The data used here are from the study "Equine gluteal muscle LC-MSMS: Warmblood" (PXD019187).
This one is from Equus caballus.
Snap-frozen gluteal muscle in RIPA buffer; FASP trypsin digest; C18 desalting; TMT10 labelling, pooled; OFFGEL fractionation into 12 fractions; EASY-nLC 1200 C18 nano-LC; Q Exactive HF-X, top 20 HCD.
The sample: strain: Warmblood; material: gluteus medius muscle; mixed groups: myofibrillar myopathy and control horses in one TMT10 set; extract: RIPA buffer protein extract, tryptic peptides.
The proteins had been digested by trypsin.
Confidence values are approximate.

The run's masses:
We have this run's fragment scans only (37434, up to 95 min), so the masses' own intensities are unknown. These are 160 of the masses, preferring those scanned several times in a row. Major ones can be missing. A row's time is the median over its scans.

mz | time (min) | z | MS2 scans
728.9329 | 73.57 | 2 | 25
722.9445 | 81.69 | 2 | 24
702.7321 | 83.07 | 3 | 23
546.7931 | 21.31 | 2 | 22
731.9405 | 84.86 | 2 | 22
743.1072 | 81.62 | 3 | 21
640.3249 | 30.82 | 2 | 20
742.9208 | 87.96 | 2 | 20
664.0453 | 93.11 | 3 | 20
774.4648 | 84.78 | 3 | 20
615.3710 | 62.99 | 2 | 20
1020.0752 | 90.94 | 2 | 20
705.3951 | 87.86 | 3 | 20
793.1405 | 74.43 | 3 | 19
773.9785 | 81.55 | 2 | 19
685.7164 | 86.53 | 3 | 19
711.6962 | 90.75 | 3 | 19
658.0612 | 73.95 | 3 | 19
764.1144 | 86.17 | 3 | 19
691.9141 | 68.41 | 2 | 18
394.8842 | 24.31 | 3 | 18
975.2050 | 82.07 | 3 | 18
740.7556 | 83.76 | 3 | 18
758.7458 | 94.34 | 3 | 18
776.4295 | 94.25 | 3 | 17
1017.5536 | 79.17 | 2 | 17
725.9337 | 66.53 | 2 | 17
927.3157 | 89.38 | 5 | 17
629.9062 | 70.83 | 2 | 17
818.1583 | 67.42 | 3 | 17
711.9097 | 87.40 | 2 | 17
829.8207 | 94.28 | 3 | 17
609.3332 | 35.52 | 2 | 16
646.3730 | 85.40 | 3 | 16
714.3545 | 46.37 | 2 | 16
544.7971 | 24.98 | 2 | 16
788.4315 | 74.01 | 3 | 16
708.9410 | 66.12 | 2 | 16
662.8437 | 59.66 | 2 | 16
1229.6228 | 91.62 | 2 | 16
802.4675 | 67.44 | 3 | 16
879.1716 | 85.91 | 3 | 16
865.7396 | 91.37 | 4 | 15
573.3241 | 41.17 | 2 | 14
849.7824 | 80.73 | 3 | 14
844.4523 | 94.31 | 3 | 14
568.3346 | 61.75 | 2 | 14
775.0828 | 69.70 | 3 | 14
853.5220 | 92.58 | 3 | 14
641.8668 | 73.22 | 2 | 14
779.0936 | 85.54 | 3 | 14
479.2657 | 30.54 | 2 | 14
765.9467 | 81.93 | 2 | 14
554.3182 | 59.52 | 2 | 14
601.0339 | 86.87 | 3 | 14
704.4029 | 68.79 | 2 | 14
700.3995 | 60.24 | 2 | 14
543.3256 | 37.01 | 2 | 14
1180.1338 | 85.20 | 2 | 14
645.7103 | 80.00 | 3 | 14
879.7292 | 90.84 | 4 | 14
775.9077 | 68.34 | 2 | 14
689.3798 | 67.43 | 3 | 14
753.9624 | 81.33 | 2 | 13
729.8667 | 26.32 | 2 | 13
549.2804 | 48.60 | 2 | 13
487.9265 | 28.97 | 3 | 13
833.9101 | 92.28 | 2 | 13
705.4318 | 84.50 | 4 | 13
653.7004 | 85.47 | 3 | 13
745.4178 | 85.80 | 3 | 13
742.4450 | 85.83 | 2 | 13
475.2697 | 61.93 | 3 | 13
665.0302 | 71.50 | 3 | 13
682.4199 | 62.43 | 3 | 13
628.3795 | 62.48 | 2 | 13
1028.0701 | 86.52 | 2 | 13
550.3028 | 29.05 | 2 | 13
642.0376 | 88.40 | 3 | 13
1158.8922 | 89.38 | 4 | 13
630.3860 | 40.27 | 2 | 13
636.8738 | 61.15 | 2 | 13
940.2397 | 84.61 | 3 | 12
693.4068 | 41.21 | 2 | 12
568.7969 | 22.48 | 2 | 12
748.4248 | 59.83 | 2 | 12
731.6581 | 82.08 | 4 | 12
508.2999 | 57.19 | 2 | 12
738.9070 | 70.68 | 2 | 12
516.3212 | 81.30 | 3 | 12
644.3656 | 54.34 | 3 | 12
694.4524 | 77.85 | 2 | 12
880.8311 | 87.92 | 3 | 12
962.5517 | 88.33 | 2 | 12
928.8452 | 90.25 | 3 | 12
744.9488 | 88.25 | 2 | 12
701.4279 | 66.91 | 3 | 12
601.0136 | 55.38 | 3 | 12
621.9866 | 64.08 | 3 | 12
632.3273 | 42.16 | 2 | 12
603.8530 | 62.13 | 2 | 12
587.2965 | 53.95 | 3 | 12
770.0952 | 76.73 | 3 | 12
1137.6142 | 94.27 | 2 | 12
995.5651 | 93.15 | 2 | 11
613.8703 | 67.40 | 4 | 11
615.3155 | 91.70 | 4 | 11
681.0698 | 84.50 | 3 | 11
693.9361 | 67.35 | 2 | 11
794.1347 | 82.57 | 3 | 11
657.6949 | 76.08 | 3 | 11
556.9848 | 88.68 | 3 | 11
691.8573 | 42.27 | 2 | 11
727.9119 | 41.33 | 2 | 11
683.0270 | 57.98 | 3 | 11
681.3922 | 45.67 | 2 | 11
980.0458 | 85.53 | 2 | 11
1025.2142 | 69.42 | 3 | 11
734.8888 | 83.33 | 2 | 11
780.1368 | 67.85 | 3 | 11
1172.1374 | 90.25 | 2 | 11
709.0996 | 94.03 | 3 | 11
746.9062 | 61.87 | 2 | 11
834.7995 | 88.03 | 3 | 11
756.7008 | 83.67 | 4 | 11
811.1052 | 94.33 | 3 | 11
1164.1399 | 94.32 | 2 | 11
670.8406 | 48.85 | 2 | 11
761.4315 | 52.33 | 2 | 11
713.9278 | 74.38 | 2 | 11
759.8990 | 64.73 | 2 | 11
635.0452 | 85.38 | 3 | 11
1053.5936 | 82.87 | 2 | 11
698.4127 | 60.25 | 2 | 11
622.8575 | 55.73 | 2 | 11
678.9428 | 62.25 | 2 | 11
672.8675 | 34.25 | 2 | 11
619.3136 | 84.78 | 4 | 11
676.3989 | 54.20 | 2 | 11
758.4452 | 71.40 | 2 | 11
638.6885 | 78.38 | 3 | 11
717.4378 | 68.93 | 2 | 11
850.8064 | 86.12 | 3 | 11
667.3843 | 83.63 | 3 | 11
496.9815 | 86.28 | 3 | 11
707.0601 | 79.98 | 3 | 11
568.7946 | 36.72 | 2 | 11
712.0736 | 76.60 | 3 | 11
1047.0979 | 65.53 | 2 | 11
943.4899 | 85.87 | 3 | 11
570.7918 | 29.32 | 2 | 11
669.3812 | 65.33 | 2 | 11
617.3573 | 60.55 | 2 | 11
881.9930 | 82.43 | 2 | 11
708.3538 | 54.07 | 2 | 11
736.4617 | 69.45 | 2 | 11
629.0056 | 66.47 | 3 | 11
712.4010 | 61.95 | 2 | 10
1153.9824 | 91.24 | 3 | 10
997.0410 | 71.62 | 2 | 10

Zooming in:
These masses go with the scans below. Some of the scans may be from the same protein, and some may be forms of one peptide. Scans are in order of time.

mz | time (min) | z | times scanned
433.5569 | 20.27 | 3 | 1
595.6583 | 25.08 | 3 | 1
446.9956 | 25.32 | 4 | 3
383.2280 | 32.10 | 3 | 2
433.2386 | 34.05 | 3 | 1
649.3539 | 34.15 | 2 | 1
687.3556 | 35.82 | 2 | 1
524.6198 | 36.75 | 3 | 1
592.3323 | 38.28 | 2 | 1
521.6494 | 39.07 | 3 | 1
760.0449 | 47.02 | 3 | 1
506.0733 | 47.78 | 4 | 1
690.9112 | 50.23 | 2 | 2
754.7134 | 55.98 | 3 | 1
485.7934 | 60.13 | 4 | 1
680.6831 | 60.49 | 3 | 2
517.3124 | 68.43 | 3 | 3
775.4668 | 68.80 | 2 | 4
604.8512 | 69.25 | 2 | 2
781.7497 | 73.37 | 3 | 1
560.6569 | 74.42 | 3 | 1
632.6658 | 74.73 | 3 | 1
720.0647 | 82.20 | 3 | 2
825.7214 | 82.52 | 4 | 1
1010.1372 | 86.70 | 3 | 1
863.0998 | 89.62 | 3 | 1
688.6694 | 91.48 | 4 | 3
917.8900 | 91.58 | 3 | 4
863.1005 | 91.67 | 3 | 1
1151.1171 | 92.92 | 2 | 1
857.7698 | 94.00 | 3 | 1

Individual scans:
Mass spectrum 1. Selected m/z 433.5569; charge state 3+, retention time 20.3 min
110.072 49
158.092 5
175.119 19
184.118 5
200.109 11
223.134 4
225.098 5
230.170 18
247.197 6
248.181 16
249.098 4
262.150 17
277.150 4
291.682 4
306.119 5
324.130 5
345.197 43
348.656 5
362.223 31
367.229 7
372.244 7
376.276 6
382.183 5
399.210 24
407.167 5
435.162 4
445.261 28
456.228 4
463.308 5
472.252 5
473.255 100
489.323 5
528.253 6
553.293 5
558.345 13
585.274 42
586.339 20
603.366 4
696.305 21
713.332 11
Interpreted peaks: immonium H (110.072), y1-NH3 (158.092), y1 (175.119), y3++ (200.109), internal HS (225.098), cleaved tag (230.170), y2 (262.150), internal GEH-H2O (306.119), internal GEH (324.130), b1 (345.197), y6-NH3++ (348.656), y3-NH3 (382.183), y3 (399.210), a2 (445.261), b2-NH3 (456.228), b2 (473.255), y4 (528.253), a3 (558.345), y5 (585.274), b3 (586.339), y6-NH3 (696.305), y6 (713.332)
Interpretation: (tmt)-DQLQGEHSR - 0.99
Protein: Taxilin beta (TXLNB, H9GZV8)

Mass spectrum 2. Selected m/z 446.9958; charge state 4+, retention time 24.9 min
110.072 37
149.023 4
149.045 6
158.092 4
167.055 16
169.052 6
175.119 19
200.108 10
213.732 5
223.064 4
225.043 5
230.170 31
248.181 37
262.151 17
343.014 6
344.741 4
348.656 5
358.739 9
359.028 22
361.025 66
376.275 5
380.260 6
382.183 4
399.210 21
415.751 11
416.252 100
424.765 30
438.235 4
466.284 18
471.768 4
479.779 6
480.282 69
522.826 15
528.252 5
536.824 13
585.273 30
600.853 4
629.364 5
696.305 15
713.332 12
Compared with scan 1, the neutral mass is about 486.31 Da heavier. The peaks in common include scan 1's y1, y2, y3, y3++, y4, y5 and y6.
Interpreted peaks: immonium H (110.072), y1-NH3 (158.092), y1 (175.119), y3++ (200.108), cleaved tag (230.170), y2 (262.151), y6-NH3++ (348.656), b2++ (358.739), y3-NH3 (382.183), y3 (399.210), b3++ (416.252), b4-NH3++ (471.768), b4++ (480.282), y4 (528.252), b5++ (536.824), y5 (585.273), b6++ (600.853), b7++ (629.364), y6-NH3 (696.305), y6 (713.332)
Interpretation: (tmt)-EK(tmt)DQLQGEHSR - 0.99
Protein: Taxilin beta (TXLNB, H9GZV8)

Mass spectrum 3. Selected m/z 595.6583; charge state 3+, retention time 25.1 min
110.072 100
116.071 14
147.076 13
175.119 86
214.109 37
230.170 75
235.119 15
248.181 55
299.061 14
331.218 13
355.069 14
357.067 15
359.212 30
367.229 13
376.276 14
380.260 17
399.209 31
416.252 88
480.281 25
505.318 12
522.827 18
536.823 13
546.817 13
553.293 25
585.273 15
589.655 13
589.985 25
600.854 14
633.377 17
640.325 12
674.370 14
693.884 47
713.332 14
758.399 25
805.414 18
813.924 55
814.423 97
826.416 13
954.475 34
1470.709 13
Same neutral mass as scan 2, in a different charge state and at about the same time. Recurring here: that scan's b3++, b4++, b5++, b6++, y1, y3, y5 and y6.
Interpreted peaks: immonium H (110.072), y1 (175.119), cleaved tag (230.170), a1 (331.218), b1 (359.212), y3 (399.209), b3++ (416.252), b4++ (480.281), b5++ (536.823), y5 (585.273), precursor-H2O+++ (589.655), precursor-NH3+++ (589.985), b6++ (600.854), b8++ (693.884), y6 (713.332), y7 (826.416), y8 (954.475)
Interpretation: (tmt)-EK(tmt)DQLQGEHSR - 0.99
Protein: Taxilin beta (TXLNB, H9GZV8)

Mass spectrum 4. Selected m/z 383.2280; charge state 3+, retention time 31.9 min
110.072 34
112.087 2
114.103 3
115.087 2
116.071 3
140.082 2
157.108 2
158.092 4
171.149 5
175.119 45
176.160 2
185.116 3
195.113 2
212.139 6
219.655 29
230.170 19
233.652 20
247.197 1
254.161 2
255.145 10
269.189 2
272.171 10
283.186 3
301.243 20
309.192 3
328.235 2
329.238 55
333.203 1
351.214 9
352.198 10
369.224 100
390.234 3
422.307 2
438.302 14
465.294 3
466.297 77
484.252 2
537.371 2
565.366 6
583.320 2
Interpreted peaks: immonium H (110.072), immonium R-NH3 (112.087), y1-H2O (157.108), y1-NH3 (158.092), y1 (175.119), y3++ (185.116), y5+++ (195.113), cleaved tag (230.170), b2++ (233.652), y2-H2O (254.161), y2-NH3 (255.145), y2 (272.171), b3++ (283.186), a1 (301.243), b1 (329.238), y3-H2O (351.214), y3-NH3 (352.198), y3 (369.224), b5++ (390.234), a2 (438.302), b2 (466.297), y4 (484.252), a3 (537.371), b3 (565.366), y5 (583.320)
Interpretation: (tmt)-VHVVDPPR - 0.99
Protein: Myosin-binding protein C, slow-type (MYBPC1, A0A3Q2L3W6)

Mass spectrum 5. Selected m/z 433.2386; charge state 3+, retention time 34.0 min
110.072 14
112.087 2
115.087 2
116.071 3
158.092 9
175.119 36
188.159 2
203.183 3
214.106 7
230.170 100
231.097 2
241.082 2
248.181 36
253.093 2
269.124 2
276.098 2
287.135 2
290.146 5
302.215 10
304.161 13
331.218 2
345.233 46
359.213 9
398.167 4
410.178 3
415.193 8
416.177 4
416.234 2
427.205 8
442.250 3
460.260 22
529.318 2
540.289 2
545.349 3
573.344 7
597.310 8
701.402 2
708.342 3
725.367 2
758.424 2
Interpreted peaks: immonium H (110.072), immonium R-NH3 (112.087), y1-NH3 (158.092), y1 (175.119), y3++ (214.106), cleaved tag (230.170), y2 (290.146), a1 (331.218), b1 (359.213), y3-NH3 (410.178), y3 (427.205), b2-H2O (442.250), b2 (460.260), y4 (540.289), a3 (545.349), b3 (573.344), y5 (597.310), b4 (701.402), y6-NH3 (708.342), y6 (725.367), b5 (758.424)
Interpretation: (tmt)-ETLQGLHDR - 0.99
Protein: Carnosine synthase 1 (CARNS1, A0A5F5PTY9)

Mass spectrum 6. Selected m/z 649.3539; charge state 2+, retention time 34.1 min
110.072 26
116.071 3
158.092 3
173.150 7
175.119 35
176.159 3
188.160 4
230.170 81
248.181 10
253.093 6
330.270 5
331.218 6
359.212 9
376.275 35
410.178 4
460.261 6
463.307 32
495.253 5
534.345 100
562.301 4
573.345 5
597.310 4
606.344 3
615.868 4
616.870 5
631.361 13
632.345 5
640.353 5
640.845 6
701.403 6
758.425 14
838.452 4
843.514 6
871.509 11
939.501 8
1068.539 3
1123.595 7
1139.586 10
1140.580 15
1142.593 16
The same neutral mass as scan 5, at another charge and at about the same time. The peaks in common include scan 5's b1, b2, b3, b4, b5, y1 and y5.
Interpreted peaks: immonium H (110.072), y1-NH3 (158.092), y1 (175.119), cleaved tag (230.170), a1 (331.218), b1 (359.212), y3-NH3 (410.178), b2 (460.261), b8++ (562.301), b3 (573.345), y5 (597.310), precursor-H2O++ (640.353), precursor-NH3++ (640.845), b4 (701.403), b5 (758.425), y7 (838.452), a6 (843.514), b6 (871.509), y8 (939.501), b8 (1123.595)
Interpretation: (tmt)-ETLQGLHDR - 0.99
Protein: Carnosine synthase 1 (CARNS1, A0A5F5PTY9)

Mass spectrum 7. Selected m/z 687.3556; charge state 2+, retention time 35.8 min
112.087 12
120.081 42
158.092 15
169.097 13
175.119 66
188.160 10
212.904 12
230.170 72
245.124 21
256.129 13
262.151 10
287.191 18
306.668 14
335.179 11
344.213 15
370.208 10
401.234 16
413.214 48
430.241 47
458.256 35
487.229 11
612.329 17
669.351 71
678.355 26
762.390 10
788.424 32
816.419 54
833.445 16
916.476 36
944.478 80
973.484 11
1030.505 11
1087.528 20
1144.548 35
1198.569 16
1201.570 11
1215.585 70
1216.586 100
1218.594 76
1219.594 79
Interpreted peaks: immonium R-NH3 (112.087), immonium F (120.081), y1-NH3 (158.092), internal PA (169.097), y1 (175.119), cleaved tag (230.170), y2-NH3 (245.124), internal PAS (256.129), y2 (262.151), b1 (287.191), b2 (344.213), b3 (401.234), y4-NH3 (413.214), y4 (430.241), b4 (458.256), internal PGGFQ (487.229), b6 (612.329), b7 (669.351), precursor-H2O++ (678.355), y7 (762.390), a8 (788.424), b8 (816.419), a9 (916.476), b9 (944.478), y10 (973.484), y11 (1030.505), y12 (1087.528)
Interpretation: (tmt)-GGGGPGGFQPASR - 0.99
Protein: Purine rich element binding protein B (PURB, A0A9L0SWZ6)

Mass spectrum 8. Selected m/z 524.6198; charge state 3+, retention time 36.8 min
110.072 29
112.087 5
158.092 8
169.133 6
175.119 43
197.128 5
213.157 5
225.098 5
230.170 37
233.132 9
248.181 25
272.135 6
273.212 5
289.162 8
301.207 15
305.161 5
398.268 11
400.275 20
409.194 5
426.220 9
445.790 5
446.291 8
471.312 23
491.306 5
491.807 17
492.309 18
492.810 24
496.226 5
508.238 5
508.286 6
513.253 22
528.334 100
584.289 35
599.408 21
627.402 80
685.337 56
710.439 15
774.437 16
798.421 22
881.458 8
Interpreted peaks: immonium H (110.072), immonium R-NH3 (112.087), y1-NH3 (158.092), y1 (175.119), internal SH (225.098), cleaved tag (230.170), y2-NH3 (272.135), a1 (273.212), y2 (289.162), b1 (301.207), b2 (400.275), y3-NH3 (409.194), y3 (426.220), b3 (471.312), y4-NH3 (496.226), y4 (513.253), b4 (528.334), y5 (584.289), a5 (599.408), b5 (627.402), y6 (685.337), b6-CH4SO (710.439), b6 (774.437), y7 (798.421), y8-CH4SO (881.458)
Interpretation: (tmt)-AVAGVM(ox)ITASHNR - 0.99
Protein: Phosphoglucomutase 2 like 1 (PGM2L1, A0A9L0RZS5)

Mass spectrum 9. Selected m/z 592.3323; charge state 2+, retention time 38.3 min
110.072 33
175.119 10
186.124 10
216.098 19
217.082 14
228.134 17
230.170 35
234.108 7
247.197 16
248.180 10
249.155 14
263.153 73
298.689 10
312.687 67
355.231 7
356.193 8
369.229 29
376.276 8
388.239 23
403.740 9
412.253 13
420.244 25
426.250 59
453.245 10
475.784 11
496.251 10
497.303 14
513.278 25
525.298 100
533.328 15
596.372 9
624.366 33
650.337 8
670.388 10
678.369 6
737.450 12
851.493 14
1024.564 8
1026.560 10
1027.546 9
Interpreted peaks: immonium H (110.072), cleaved tag (230.170), y5-NH3++ (356.193), y1 (376.276), b3 (513.278), y3-H2O (596.372)
Interpretation: (tmt)-EPGGTHK(tmt) - 0.60; else (tmt)-TAREHSPR selected as M+1 - 0.10
The evidence is split between these peptides.
Protein: Multifunctional protein CAD (CAD, A0A3Q2HXE5), if the peptide is right

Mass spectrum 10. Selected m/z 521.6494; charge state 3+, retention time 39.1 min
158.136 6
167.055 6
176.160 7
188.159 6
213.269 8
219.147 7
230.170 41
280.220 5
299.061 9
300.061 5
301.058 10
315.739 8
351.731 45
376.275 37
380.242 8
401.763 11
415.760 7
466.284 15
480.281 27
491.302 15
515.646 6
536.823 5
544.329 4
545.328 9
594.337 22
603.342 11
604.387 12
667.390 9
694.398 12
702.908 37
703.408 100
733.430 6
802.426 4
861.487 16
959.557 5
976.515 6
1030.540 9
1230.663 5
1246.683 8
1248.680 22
Interpreted peaks: cleaved tag (230.170), b2++ (351.731), y1 (376.275), b3++ (380.242), b4++ (415.760), b5++ (480.281), y2 (491.302), precursor-H2O+++ (515.646), b6++ (536.823), b7++ (594.337), y3 (604.387), y4 (733.430), y6 (861.487), b5 (959.557), y7 (976.515)
Interpretation: (tmt)-K(tmt)DGAEIDK(tmt) - 0.99
Protein: Myosin-binding protein C, slow-type (MYBPC1, A0A3Q2L3W6)

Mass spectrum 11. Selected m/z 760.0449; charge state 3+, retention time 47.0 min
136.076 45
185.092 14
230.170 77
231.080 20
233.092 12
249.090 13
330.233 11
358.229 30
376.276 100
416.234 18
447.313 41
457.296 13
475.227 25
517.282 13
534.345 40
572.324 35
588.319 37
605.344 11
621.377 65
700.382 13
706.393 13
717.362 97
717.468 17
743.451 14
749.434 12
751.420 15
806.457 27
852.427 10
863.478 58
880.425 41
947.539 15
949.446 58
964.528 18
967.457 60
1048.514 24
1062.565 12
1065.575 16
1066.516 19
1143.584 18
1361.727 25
Interpreted peaks: immonium Y (136.076), cleaved tag (230.170), internal M(ox)T-H2O (231.080), internal M(ox)T (249.090), y1 (376.276), b2 (416.234), y2 (447.313), b3 (517.282), y3 (534.345), b4 (588.319), y4 (621.377), b5 (717.362), y5 (749.434), y6 (806.457), a6 (852.427), y7 (863.478), b6 (880.425), b7-H2O (949.446), y8 (964.528), b7 (967.457), b8-H2O (1048.514), y9 (1065.575), b8 (1066.516)
Interpretation: (tmt)-ADTAEYSVM(ox)TTGGQSSAK(tmt) - 0.99
Protein: Myosin-binding protein C, slow-type (MYBPC1, A0A3Q2L3W6)
Another precursor seems to contribute: (tmt)-QVDQLTNDK(tmt) (2+), giving b2 (457.296), b3 (572.324), y3 (605.344), b4 (700.382), y4 (706.393), y6 (947.539), y7 (1062.565), b8 (1143.584)

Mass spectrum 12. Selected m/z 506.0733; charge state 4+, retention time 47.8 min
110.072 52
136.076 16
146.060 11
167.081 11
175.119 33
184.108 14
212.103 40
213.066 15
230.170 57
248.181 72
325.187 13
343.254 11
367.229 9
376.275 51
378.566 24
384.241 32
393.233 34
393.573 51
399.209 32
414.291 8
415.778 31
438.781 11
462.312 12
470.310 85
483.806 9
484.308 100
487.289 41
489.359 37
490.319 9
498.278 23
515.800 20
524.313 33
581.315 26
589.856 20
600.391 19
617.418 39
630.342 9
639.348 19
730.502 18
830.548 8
Interpreted peaks: immonium H (110.072), cleaved tag (230.170), internal PNI (325.187), y1 (376.275), b7+++ (393.573), b4++ (415.778), b5++ (484.308), y2 (489.359), b7++ (589.856), y3-NH3 (600.391), y3 (617.418), y4 (730.502), b4 (830.548)
Interpretation: (tmt)-K(tmt)VSGHPNIIQLK(tmt) - 0.99
Protein: phosphorylase kinase (PHKG1, A0A9L0QY46)

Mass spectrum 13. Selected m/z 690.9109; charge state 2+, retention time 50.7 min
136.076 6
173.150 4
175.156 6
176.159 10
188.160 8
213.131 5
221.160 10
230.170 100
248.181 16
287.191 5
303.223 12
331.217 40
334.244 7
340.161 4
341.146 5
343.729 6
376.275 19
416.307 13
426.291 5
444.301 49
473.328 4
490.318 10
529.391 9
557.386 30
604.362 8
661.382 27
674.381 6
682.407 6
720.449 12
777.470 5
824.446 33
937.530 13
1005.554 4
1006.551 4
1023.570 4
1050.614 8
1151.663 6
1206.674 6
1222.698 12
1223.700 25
Interpreted peaks: immonium Y (136.076), cleaved tag (230.170), a1 (303.223), b1 (331.217), y1 (376.275), a2 (416.307), b2-H2O (426.291), b2 (444.301), y2 (490.318), a3 (529.391), b3 (557.386), y3 (604.362), y4 (661.382), precursor-NH3++ (682.407), b4 (720.449), b5 (777.470), y5 (824.446), y6 (937.530), b7 (1005.554), b7 isotope (1006.551), y7 (1050.614)
Interpretation: (tmt)-TLIYGNNK(tmt) - 0.99
Protein: Immmunoglobulin lambda light chain variable region (IGL, A0A0A1E6K4)

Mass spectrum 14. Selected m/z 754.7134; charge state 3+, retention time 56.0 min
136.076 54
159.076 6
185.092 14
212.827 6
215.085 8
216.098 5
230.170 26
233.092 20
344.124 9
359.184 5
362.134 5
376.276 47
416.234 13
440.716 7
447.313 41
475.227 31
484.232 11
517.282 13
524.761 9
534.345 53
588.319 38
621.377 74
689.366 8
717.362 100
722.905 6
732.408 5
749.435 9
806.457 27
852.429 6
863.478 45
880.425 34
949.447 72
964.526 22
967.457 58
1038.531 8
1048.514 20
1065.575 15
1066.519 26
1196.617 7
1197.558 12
Against scan 11, this peptide measures about 15.99 Da lighter. Shared peaks include that scan's y2, y3, y4, y5, y6, y7, y8 and y9.
Interpreted peaks: immonium Y (136.076), internal TG (159.076), internal MT-H2O (215.085), internal QS (216.098), cleaved tag (230.170), internal MT (233.092), y1 (376.276), b2 (416.234), y2 (447.313), b3 (517.282), y3 (534.345), b4 (588.319), y4 (621.377), a5 (689.366), b5 (717.362), y5-NH3 (732.408), y5 (749.435), y6 (806.457), a6 (852.429), y7 (863.478), b6 (880.425), b7-H2O (949.447), y8 (964.526), b7 (967.457), a8 (1038.531), b8-H2O (1048.514), y9 (1065.575), b8 (1066.519), y10 (1196.617), b9 (1197.558)
Interpretation: (tmt)-ADTAEYSVMTTGGQSSAK(tmt) - 0.99
Protein: Myosin-binding protein C, slow-type (MYBPC1, A0A3Q2L3W6)

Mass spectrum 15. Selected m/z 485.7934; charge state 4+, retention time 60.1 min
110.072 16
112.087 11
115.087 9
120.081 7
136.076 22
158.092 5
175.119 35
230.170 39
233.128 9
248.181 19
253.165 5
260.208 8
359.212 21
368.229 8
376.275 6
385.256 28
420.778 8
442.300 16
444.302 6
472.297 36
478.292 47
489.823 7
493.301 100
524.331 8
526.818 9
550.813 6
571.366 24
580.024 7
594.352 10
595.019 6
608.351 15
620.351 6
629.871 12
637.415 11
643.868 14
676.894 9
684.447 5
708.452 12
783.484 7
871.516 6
Interpreted peaks: immonium R-NH3 (112.087), immonium Y (136.076), y1-NH3 (158.092), y1 (175.119), cleaved tag (230.170), b1 (359.212), y3-NH3 (368.229), y3 (385.256), b5++ (420.778), a2 (444.302), b2 (472.297), b6++ (478.292), y8++ (493.301), y4-NH3 (524.331), b7++ (526.818), y9++ (550.813), b3 (571.366), b8++ (608.351), y10-NH3++ (620.351), y5-NH3 (637.415), b9++ (643.868), y11-NH3++ (676.894), b4 (684.447), y6-NH3 (708.452), y7-NH3 (871.516)
Interpretation: (tmt)-EIVIRDPYALRPLR - 0.99
Protein: phosphorylase kinase (PHKG1, A0A9L0QY46)

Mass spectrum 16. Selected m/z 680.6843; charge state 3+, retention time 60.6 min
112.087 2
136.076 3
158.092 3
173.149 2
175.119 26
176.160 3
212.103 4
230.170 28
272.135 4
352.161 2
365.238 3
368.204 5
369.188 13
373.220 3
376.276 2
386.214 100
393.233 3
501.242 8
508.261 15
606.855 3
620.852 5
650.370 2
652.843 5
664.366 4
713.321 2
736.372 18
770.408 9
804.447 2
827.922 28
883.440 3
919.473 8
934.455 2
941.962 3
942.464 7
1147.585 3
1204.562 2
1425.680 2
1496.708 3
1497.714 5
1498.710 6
Interpreted peaks: immonium R-NH3 (112.087), immonium Y (136.076), y1-NH3 (158.092), y1 (175.119), internal PN (212.103), cleaved tag (230.170), y2-NH3 (272.135), a1 (365.238), y3-H2O (368.204), y3-NH3 (369.188), y3 (386.214), b1 (393.233), y4 (501.242), b2 (508.261), b6++ (620.852), y9++ (652.843), b7++ (664.366), y6 (713.321), b4 (736.372), b9++ (770.408), b10++ (827.922), b5 (883.440)
Interpretation: (tmt)-YDLDFK(tmt)SPDDPNR - 0.99
Protein: phosphopyruvate hydratase (ENO1, A0A3Q2IEM4)

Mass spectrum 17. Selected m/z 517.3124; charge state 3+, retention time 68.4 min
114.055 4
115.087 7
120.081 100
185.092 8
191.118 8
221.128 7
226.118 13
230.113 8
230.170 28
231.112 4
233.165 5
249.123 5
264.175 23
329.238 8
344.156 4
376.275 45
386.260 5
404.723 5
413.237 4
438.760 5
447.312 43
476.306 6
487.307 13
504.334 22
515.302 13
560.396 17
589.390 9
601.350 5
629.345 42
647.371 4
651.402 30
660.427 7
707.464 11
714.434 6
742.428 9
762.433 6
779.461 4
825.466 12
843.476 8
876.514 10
Interpreted peaks: immonium F (120.081), internal TF-CO (221.128), cleaved tag (230.170), internal TF-H2O (231.112), internal TF (249.123), b1 (329.238), y1 (376.275), b2 (386.260), y2 (447.312), a3 (487.307), b3 (515.302), y3 (560.396), a4 (601.350), b4 (629.345), y4 (707.464), a5 (714.434), b5 (742.428), b6-H2O (825.466), b6 (843.476)
Interpretation: (tmt)-VGENITFIAK(tmt) - 0.99
Protein: Myosin-binding protein C, slow-type (MYBPC1, A0A3Q2L3W6)

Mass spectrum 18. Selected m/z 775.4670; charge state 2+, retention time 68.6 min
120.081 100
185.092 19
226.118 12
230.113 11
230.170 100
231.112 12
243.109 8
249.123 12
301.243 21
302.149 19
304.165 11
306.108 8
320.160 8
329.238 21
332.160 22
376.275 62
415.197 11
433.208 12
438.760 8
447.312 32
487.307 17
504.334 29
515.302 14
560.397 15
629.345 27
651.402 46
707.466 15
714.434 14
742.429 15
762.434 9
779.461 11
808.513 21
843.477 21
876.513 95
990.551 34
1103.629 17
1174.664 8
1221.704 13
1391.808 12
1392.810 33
Same neutral mass as scan 17, in a different charge state and at about the same time. Recurring here: scan 17's b3, b4, b5, b6, y1, y2, y3 and y4.
Interpreted peaks: immonium F (120.081), cleaved tag (230.170), internal TF-H2O (231.112), internal TF (249.123), a1 (301.243), b1 (329.238), y1 (376.275), y2 (447.312), a3 (487.307), b3 (515.302), y3 (560.397), b4 (629.345), y4 (707.466), a5 (714.434), b5 (742.429), y5 (808.513), b6 (843.477), b7 (990.551), b8 (1103.629), b9 (1174.664), y9 (1221.704)
Interpretation: (tmt)-VGENITFIAK(tmt) - 0.99
Protein: Myosin-binding protein C, slow-type (MYBPC1, A0A3Q2L3W6)

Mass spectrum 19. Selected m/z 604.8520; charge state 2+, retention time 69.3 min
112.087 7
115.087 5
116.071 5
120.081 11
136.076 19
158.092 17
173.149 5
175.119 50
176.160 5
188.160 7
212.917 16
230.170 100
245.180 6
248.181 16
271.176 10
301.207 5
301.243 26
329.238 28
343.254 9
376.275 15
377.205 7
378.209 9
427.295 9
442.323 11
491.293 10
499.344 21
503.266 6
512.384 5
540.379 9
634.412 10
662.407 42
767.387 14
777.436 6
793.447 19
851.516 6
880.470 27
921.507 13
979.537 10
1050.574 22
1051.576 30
Interpreted peaks: immonium R-NH3 (112.087), immonium Y (136.076), y1-NH3 (158.092), y1 (175.119), cleaved tag (230.170), y2-NH3 (271.176), a1 (301.243), b1 (329.238), b2 (442.323), b3 (499.344), a4 (634.412), b4 (662.407), y6 (767.387), b5 (793.447), y7 (880.470), b6 (921.507)
Interpretation: (tmt)-VLGYMQLR - 0.99
Protein: NADH-ubiquinone oxidoreductase chain 1 (MT-ND1, P48652)

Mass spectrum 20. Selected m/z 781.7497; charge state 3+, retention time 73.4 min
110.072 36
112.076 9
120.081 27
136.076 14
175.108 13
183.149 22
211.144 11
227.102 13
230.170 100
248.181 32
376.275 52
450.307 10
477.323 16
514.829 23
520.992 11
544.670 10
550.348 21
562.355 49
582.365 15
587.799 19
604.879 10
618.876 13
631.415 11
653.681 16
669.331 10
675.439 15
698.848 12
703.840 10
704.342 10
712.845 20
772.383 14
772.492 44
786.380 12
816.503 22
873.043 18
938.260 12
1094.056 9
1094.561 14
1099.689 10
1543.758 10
Interpreted peaks: immonium F (120.081), immonium Y (136.076), cleaved tag (230.170), y1 (376.275), y2 (562.355), b9++ (587.799), b10++ (669.331), y3 (675.439), b11-H2O++ (703.840), b11-H2O++ isotope (704.342), b11++ (712.845), y4 (772.492), b12++ (786.380)
Interpretation: (tmt)-ETDRGVSAEYSFPIWK(tmt) - 0.90
Protein: Sorting and assembly machinery component 50 homolog (SAMM50, F6WBL7)

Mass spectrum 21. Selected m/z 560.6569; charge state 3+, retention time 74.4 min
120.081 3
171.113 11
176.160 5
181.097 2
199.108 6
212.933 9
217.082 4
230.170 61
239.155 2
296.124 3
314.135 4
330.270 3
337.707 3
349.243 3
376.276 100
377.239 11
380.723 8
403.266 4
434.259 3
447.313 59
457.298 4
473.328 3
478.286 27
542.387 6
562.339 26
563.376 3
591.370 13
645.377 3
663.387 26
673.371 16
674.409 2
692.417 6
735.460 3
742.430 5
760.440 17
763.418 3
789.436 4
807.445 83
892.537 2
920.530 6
Interpreted peaks: immonium F (120.081), internal PT-CO (171.113), internal PT-H2O (181.097), internal PT (199.108), internal TD (217.082), cleaved tag (230.170), internal PTD-H2O (296.124), internal PTD (314.135), a1 (349.243), y1 (376.276), b1 (377.239), y5++ (380.723), y2 (447.313), b2 (478.286), y3 (562.339), a3 (563.376), b3 (591.370), y4-H2O (645.377), y4 (663.387), b4-H2O (674.409), b4 (692.417), y5-H2O (742.430), y5 (760.440), b5-H2O (789.436), b5 (807.445), a6 (892.537), b6 (920.530)
Interpretation: (tmt)-FTITDLPTDAK(tmt) - 0.99
Protein: Myosin-binding protein C, slow-type (MYBPC1, A0A3Q2L3W6)

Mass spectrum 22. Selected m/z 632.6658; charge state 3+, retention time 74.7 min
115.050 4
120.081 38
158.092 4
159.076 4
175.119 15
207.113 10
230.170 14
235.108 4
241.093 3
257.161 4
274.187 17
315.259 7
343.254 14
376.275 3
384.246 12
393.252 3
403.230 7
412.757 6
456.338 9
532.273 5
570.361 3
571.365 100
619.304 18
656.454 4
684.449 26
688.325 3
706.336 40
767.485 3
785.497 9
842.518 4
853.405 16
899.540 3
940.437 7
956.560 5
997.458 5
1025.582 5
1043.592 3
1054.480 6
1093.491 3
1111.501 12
Interpreted peaks: internal GG (115.050), immonium F (120.081), y1-NH3 (158.092), internal TG (159.076), y1 (175.119), internal SF-CO (207.113), cleaved tag (230.170), internal SF (235.108), y2-NH3 (257.161), y2 (274.187), a1 (315.259), b1 (343.254), y3 (403.230), b2 (456.338), y4 (532.273), b3 (571.365), y5 (619.304), a4 (656.454), b4 (684.449), y6-H2O (688.325), y6 (706.336), b5-H2O (767.485), b5 (785.497), b6 (842.518), y7 (853.405), b7 (899.540), y8 (940.437), b8 (956.560), y9 (997.458), b9-H2O (1025.582), b9 (1043.592), y10 (1054.480), y11-H2O (1093.491), y11 (1111.501)
Interpretation: (tmt)-IIDITGGGSFSSEEVR - 0.99
Protein: phosphorylase kinase (PHKG1, A0A9L0QY46)

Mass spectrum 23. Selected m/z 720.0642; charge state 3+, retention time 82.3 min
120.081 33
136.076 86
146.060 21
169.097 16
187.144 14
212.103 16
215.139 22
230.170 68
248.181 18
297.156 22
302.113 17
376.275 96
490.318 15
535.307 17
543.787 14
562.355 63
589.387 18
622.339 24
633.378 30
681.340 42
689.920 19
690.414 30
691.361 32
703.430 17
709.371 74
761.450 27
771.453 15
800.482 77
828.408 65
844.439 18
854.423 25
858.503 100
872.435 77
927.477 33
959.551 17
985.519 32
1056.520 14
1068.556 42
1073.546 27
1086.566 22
Interpreted peaks: immonium Y (136.076), internal PA (169.097), internal LT-CO (187.144), internal LT (215.139), cleaved tag (230.170), internal PAQ (297.156), y1 (376.275), b3 (535.307), y2 (562.355), b4 (622.339), y3 (690.414), b5-H2O (691.361), b5 (709.371), y4 (761.450), a6 (844.439), b6-H2O (854.423), y5 (858.503), b6 (872.435), y6 (959.551), b7 (985.519), b8-H2O (1068.556), b8 (1086.566)
Interpretation: (tmt)-YAASSYLTLTPAQWK(tmt) - 0.99
Protein: a variant or close relative of Immmunoglobulin lambda light chain variable region (IGL, A0A0A1E6K4)
Another precursor seems to contribute: (tmt)-NSSYFVEWIPNNVK(tmt) (3+), giving y3 (589.387), b4 (681.340), y4 (703.430), y5 (800.482), b5 (828.408), b6 (927.477), b7 (1056.520)

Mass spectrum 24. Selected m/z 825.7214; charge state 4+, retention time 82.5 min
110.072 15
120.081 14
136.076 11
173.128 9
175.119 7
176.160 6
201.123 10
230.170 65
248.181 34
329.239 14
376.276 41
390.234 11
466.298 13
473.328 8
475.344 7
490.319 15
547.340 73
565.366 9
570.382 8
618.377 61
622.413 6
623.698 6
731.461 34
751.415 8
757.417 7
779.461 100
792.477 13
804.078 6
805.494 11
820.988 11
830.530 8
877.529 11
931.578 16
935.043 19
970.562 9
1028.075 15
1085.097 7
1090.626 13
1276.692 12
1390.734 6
Relative to scan 4, the neutral mass is about 2152.19 Da heavier. Shared peaks include that scan's b1, b2, b3 and b5++.
Interpreted peaks: immonium H (110.072), internal TV-CO (173.128), internal TV (201.123), cleaved tag (230.170), b1 (329.239), y1 (376.276), b5++ (390.234), b2 (466.298), y2 (490.319), y3 (547.340), b3 (565.366), y4 (618.377), b15+++ (623.698), y5 (731.461), b19+++ (757.417), b5 (779.461), b12++ (792.477), b13++ (820.988), y6 (830.530), b14++ (877.529), y7 (931.578), b15++ (935.043), b16++ (970.562), b17++ (1028.075), b18++ (1085.097), b22-NH3++ (1276.692)
Interpretation: (tmt)-VHVVDPPRIILDGLDADNTVTVIAGNK(tmt) - 0.99
Protein: Myosin-binding protein C, slow-type (MYBPC1, A0A3Q2L3W6)

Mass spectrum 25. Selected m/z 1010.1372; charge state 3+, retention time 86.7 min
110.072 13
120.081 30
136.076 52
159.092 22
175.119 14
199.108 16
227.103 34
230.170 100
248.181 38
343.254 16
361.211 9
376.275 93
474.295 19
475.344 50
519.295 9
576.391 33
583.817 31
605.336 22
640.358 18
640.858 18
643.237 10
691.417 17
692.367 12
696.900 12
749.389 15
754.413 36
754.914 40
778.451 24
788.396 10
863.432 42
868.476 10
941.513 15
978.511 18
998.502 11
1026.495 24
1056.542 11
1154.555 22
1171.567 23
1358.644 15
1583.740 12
Interpreted peaks: immonium F (120.081), immonium Y (136.076), immonium W (159.092), internal PE-CO (199.108), internal PE (227.103), cleaved tag (230.170), b1 (361.211), y1 (376.275), b2 (474.295), y2 (475.344), y3 (576.391), b3 (605.336), internal PEWDD (643.237), y4 (691.417), b4 (692.367), b5 (749.389), y5 (778.451), b6 (863.432), y6 (941.513), a7 (998.502), b7 (1026.495), y7 (1056.542), b8 (1154.555), y8 (1171.567), b10 (1358.644), y11 (1583.740)
Interpretation: (tmt)-MIMSGNYQFGSPEWDDYSDTVK(tmt) - 0.99
Protein: phosphorylase kinase (PHKG1, A0A9L0QY46)

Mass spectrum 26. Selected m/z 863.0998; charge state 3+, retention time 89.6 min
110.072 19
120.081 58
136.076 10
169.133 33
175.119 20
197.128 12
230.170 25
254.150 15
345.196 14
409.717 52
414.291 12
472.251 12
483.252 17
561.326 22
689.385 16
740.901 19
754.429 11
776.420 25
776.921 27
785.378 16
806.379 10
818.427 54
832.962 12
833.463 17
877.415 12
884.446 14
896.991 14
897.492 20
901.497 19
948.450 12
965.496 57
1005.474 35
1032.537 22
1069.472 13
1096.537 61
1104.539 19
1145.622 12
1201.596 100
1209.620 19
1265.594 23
Interpreted peaks: immonium F (120.081), internal PV-CO (169.133), y1 (175.119), internal PV (197.128), cleaved tag (230.170), internal PVG (254.150), b2 (414.291), b3 (561.326), b4 (689.385), b5-CH4SO (754.429), y7-CH4SO (806.379), b5 (818.427), y8-CH4SO (877.415), b6-CH4SO (901.497), y9-CH4SO (948.450), b6 (965.496), y18-NH3++ (1005.474), b7-CH4SO (1032.537), y10 (1069.472), b7 (1096.537), y11-CH4SO (1104.539), b8-CH4SO (1145.622), y12-CH4SO (1201.596), b8 (1209.620), y12 (1265.594)
Interpretation: (tmt)-LAM(ox)QEFMILPVGAANFSEAM(ox)R - 0.99
Protein: phosphopyruvate hydratase (ENO1, A0A3Q2IEM4)

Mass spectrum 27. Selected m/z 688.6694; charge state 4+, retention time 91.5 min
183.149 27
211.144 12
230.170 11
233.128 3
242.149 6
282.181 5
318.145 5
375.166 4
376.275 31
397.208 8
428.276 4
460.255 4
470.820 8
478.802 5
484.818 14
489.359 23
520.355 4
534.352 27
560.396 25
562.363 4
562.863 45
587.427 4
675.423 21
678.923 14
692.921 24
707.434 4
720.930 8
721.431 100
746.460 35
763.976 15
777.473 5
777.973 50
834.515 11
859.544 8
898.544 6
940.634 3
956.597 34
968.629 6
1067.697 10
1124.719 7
Interpreted peaks: internal PI-CO (183.149), internal PI (211.144), cleaved tag (230.170), internal LQ (242.149), internal PIA (282.181), internal GPY (318.145), internal GPYG (375.166), y1 (376.275), internal PIAD (397.208), b4++ (428.276), y7++ (478.802), b5++ (484.818), y2 (489.359), b6++ (534.352), y3 (560.396), b7++ (562.863), b1 (587.427), y4 (675.423), b9++ (692.921), b10++ (721.431), y5 (746.460), b11++ (777.973), b12++ (834.515), y6 (859.544), b13++ (898.544), a5 (940.634), y7 (956.597), b5 (968.629), b6 (1067.697), b7 (1124.719)
Interpretation: (tmt)-K(tmt)GPNIVGPYGLLQPIADALK(tmt) - 0.99
Protein: NADH-ubiquinone oxidoreductase chain 1 (MT-ND1, P48652)

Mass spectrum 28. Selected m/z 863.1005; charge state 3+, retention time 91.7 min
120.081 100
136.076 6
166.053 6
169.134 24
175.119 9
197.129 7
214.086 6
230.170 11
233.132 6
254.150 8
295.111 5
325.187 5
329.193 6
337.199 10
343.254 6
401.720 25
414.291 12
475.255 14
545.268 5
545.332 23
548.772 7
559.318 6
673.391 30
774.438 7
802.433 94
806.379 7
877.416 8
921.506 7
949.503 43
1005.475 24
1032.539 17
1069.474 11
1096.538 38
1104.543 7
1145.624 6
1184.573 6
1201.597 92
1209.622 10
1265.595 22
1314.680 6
The same precursor as scan 26, but 2 min later. A modification may sit on another residue here, which would move the fragments between the two sites. Recurring here: that scan's b2, b7, b8, y1, y10 and y12.
Interpreted peaks: immonium F (120.081), internal PV-CO (169.134), y1 (175.119), internal PV (197.129), cleaved tag (230.170), internal PVG (254.150), internal FM(ox) (295.111), internal PVGA (325.187), y3-CH4SO (329.193), b1 (343.254), b2 (414.291), y5-CH4SO (545.268), b3 (545.332), b4 (673.391), a5 (774.438), b5 (802.433), y7-CH4SO (806.379), y8-CH4SO (877.416), a6 (921.506), b6 (949.503), y10-CH4SO (1005.475), b7-CH4SO (1032.539), y10 (1069.474), b7 (1096.538), y11-CH4SO (1104.543), b8-CH4SO (1145.624), y12-CH4SO (1201.597), b8 (1209.622), y12 (1265.595), y13-CH4SO (1314.680)
Interpretation: (tmt)-LAMQEFM(ox)ILPVGAANFSEAM(ox)R - 0.99
Protein: phosphopyruvate hydratase (ENO1, A0A3Q2IEM4)

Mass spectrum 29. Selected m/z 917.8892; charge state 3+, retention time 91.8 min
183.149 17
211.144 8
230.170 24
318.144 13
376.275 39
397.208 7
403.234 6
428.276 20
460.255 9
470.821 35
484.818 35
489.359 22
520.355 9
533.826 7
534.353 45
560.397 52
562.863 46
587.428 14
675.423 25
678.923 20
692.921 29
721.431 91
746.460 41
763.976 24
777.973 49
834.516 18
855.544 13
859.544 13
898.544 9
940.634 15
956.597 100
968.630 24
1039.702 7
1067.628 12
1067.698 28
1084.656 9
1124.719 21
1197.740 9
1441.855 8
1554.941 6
Same neutral mass as scan 27, at another charge and at about the same time. The peaks in common include scan 27's b13++, y1, y2, y3, y4, y5, y6 and y7.
Interpreted peaks: internal PI-CO (183.149), internal PI (211.144), cleaved tag (230.170), internal GPY (318.144), y1 (376.275), internal PIAD (397.208), b4++ (428.276), b5++ (484.818), y2 (489.359), y8-H2O++ (533.826), b6++ (534.353), y3 (560.397), b7++ (562.863), b1 (587.428), y4 (675.423), b9++ (692.921), b10++ (721.431), y5 (746.460), b11++ (777.973), b12++ (834.516), b4 (855.544), y6 (859.544), b13++ (898.544), a5 (940.634), y7 (956.597), b5 (968.630), a6 (1039.702), y8-NH3 (1067.628), b6 (1067.698), y8 (1084.656), b7 (1124.719), y9 (1197.740), b10 (1441.855), b11 (1554.941)
Interpretation: (tmt)-K(tmt)GPNIVGPYGLLQPIADALK(tmt) - 0.99
Protein: NADH-ubiquinone oxidoreductase chain 1 (MT-ND1, P48652)

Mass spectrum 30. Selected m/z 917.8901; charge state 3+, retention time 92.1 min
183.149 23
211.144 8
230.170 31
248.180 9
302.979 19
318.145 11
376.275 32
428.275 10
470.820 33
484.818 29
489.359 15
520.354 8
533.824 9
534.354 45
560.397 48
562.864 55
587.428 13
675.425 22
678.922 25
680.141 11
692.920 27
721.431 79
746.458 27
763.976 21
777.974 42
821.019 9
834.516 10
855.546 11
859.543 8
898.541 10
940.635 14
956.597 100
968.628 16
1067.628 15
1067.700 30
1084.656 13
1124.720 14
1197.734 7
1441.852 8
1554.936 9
The same neutral mass as scan 27, in a different charge state. Shared peaks include that scan's b13++, y1, y2, y3, y4, y5, y6 and y7.
Interpreted peaks: internal PI-CO (183.149), internal PI (211.144), cleaved tag (230.170), internal GPY (318.145), y1 (376.275), b4++ (428.275), b5++ (484.818), y2 (489.359), y8-H2O++ (533.824), b6++ (534.354), y3 (560.397), b7++ (562.864), b1 (587.428), y4 (675.425), b9++ (692.920), b10++ (721.431), y5 (746.458), b11++ (777.974), b12++ (834.516), b4 (855.546), y6 (859.543), b13++ (898.541), a5 (940.635), y7 (956.597), b5 (968.628), y8-NH3 (1067.628), b6 (1067.700), y8 (1084.656), b7 (1124.720), y9 (1197.734), b10 (1441.852), b11 (1554.936)
Interpretation: (tmt)-K(tmt)GPNIVGPYGLLQPIADALK(tmt) - 0.99
Protein: NADH-ubiquinone oxidoreductase chain 1 (MT-ND1, P48652)

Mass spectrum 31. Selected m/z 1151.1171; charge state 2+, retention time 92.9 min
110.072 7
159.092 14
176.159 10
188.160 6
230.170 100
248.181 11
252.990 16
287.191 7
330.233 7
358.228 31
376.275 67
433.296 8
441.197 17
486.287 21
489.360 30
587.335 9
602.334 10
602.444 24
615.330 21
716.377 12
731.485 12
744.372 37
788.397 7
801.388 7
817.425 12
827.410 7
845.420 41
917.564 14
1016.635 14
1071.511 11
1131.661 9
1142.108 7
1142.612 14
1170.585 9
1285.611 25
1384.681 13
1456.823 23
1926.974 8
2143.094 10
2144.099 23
Interpreted peaks: immonium W (159.092), cleaved tag (230.170), a1 (330.233), b1 (358.228), y1 (376.275), internal PEVD (441.197), b2 (486.287), y2 (489.360), a3 (587.335), y3 (602.444), b3 (615.330), a4 (716.377), y4 (731.485), b4 (744.372), a5 (817.425), b5-H2O (827.410), b5 (845.420), y5 (917.564), y6 (1016.635), b7 (1071.511), y7 (1131.661), precursor-H2O++ (1142.108), precursor-NH3++ (1142.612), b8 (1170.585), b9 (1285.611), b10 (1384.681), y10 (1456.823), y14-NH3 (1926.974)
Interpretation: (tmt)-QQEETPEVDVWELLK(tmt) - 0.99
Protein: Myosin-binding protein C, slow-type (MYBPC1, A0A3Q2L3W6)

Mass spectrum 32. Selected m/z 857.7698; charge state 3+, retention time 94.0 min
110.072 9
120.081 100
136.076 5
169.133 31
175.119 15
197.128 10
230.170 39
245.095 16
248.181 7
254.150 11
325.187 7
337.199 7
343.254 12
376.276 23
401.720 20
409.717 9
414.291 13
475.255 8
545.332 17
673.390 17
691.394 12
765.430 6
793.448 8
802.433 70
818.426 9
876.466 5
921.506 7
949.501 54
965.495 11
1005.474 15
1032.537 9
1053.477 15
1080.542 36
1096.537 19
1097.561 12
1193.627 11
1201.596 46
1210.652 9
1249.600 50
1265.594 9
Relative to scan 26, this peptide measures about 15.99 Da lighter. Recurring here: scan 26's b2, b7 and y1. Shifted by that mass: that scan's b3 to 545.332, b4 to 673.390, b5 to 802.433, b6 to 949.501, y10 to 1053.477.
Interpreted peaks: immonium F (120.081), internal PV-CO (169.133), y1 (175.119), internal PV (197.128), cleaved tag (230.170), internal PVG (254.150), internal PVGA (325.187), b1 (343.254), b2 (414.291), b3 (545.332), b4 (673.390), b5 (802.433), a6 (921.506), b6 (949.501), y18-NH3++ (1005.474), b7-CH4SO (1032.537), y10 (1053.477), b7 (1096.537), y12 (1249.600)
Interpretation: (tmt)-LAMQEFM(ox)ILPVGAANFSEAMR - 0.95
Protein: phosphopyruvate hydratase (ENO1, A0A3Q2IEM4)

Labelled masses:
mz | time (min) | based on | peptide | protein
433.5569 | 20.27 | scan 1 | (tmt)-DQLQGEHSR | TXLNB
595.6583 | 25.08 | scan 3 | (tmt)-EK(tmt)DQLQGEHSR | TXLNB
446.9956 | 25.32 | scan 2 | (tmt)-EK(tmt)DQLQGEHSR | TXLNB
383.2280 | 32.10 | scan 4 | (tmt)-VHVVDPPR | MYBPC1
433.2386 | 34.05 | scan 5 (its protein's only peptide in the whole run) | (tmt)-ETLQGLHDR | CARNS1 (rests on one peptide)
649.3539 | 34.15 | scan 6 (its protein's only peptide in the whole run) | (tmt)-ETLQGLHDR | CARNS1 (rests on one peptide)
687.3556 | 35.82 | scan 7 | (tmt)-GGGGPGGFQPASR | PURB
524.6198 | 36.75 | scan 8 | (tmt)-AVAGVM(ox)ITASHNR | PGM2L1
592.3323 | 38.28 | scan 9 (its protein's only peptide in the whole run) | (tmt)-EPGGTHK(tmt) (uncertain) | CAD, if the peptide is right (rests on one peptide)
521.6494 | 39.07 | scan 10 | (tmt)-K(tmt)DGAEIDK(tmt) | MYBPC1
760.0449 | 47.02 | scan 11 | (tmt)-ADTAEYSVM(ox)TTGGQSSAK(tmt) | MYBPC1
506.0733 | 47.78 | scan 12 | (tmt)-K(tmt)VSGHPNIIQLK(tmt) | PHKG1
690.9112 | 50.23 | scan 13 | (tmt)-TLIYGNNK(tmt) | IGL
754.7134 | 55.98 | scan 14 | (tmt)-ADTAEYSVMTTGGQSSAK(tmt) | MYBPC1
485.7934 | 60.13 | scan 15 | (tmt)-EIVIRDPYALRPLR | PHKG1
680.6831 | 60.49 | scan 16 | (tmt)-YDLDFK(tmt)SPDDPNR | ENO1
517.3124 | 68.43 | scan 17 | (tmt)-VGENITFIAK(tmt) | MYBPC1
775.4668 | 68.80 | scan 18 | (tmt)-VGENITFIAK(tmt) | MYBPC1
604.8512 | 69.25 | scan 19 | (tmt)-VLGYMQLR | MT-ND1
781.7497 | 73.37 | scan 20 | (tmt)-ETDRGVSAEYSFPIWK(tmt) | SAMM50
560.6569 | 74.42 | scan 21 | (tmt)-FTITDLPTDAK(tmt) | MYBPC1
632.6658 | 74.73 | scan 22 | (tmt)-IIDITGGGSFSSEEVR | PHKG1
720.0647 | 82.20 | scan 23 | (tmt)-YAASSYLTLTPAQWK(tmt) | a variant or close relative of IGL
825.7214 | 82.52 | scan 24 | (tmt)-VHVVDPPRIILDGLDADNTVTVIAGNK(tmt) | MYBPC1
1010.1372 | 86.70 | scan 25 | (tmt)-MIMSGNYQFGSPEWDDYSDTVK(tmt) | PHKG1
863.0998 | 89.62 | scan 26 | (tmt)-LAM(ox)QEFMILPVGAANFSEAM(ox)R | ENO1
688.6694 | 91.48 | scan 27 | (tmt)-K(tmt)GPNIVGPYGLLQPIADALK(tmt) | MT-ND1
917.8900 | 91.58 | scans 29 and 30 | (tmt)-K(tmt)GPNIVGPYGLLQPIADALK(tmt) | MT-ND1
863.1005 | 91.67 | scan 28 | (tmt)-LAMQEFM(ox)ILPVGAANFSEAM(ox)R | ENO1
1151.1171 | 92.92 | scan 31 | (tmt)-QQEETPEVDVWELLK(tmt) | MYBPC1
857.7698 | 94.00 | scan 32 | (tmt)-LAMQEFM(ox)ILPVGAANFSEAMR | ENO1

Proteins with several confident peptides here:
- Scans 1, 2 and 3: 2 peptides of Taxilin beta (TXLNB, H9GZV8). These scans cover residues 201-211 of its 684 residues.
- Scans 4, 10, 11, 14, 17, 18, 21, 24 and 31: 7 peptides of Myosin-binding protein C, slow-type (MYBPC1, A0A3Q2L3W6). These scans cover residues 108-117, 238-252, 445-462, 553-579, 814-824 and 894-901 of its 1189 residues.
- Scans 12, 15, 22 and 25: 4 peptides of phosphorylase kinase (PHKG1, A0A9L0QY46). These scans cover residues 50-65, 80-91, 241-262 and 331-344 of its 379 residues.
- Scans 13 and 23: 2 peptides of Immmunoglobulin lambda light chain variable region (IGL, A0A0A1E6K4) or of its close relatives.
- Scans 16, 26, 28 and 32: 2 peptides of phosphopyruvate hydratase (ENO1, A0A3Q2IEM4). These scans cover residues 286-306 and 380-392 of its 557 residues.
- Scans 19, 27, 29 and 30: 2 peptides of NADH-ubiquinone oxidoreductase chain 1 (MT-ND1, P48652). These scans cover residues 27-54 of its 318 residues.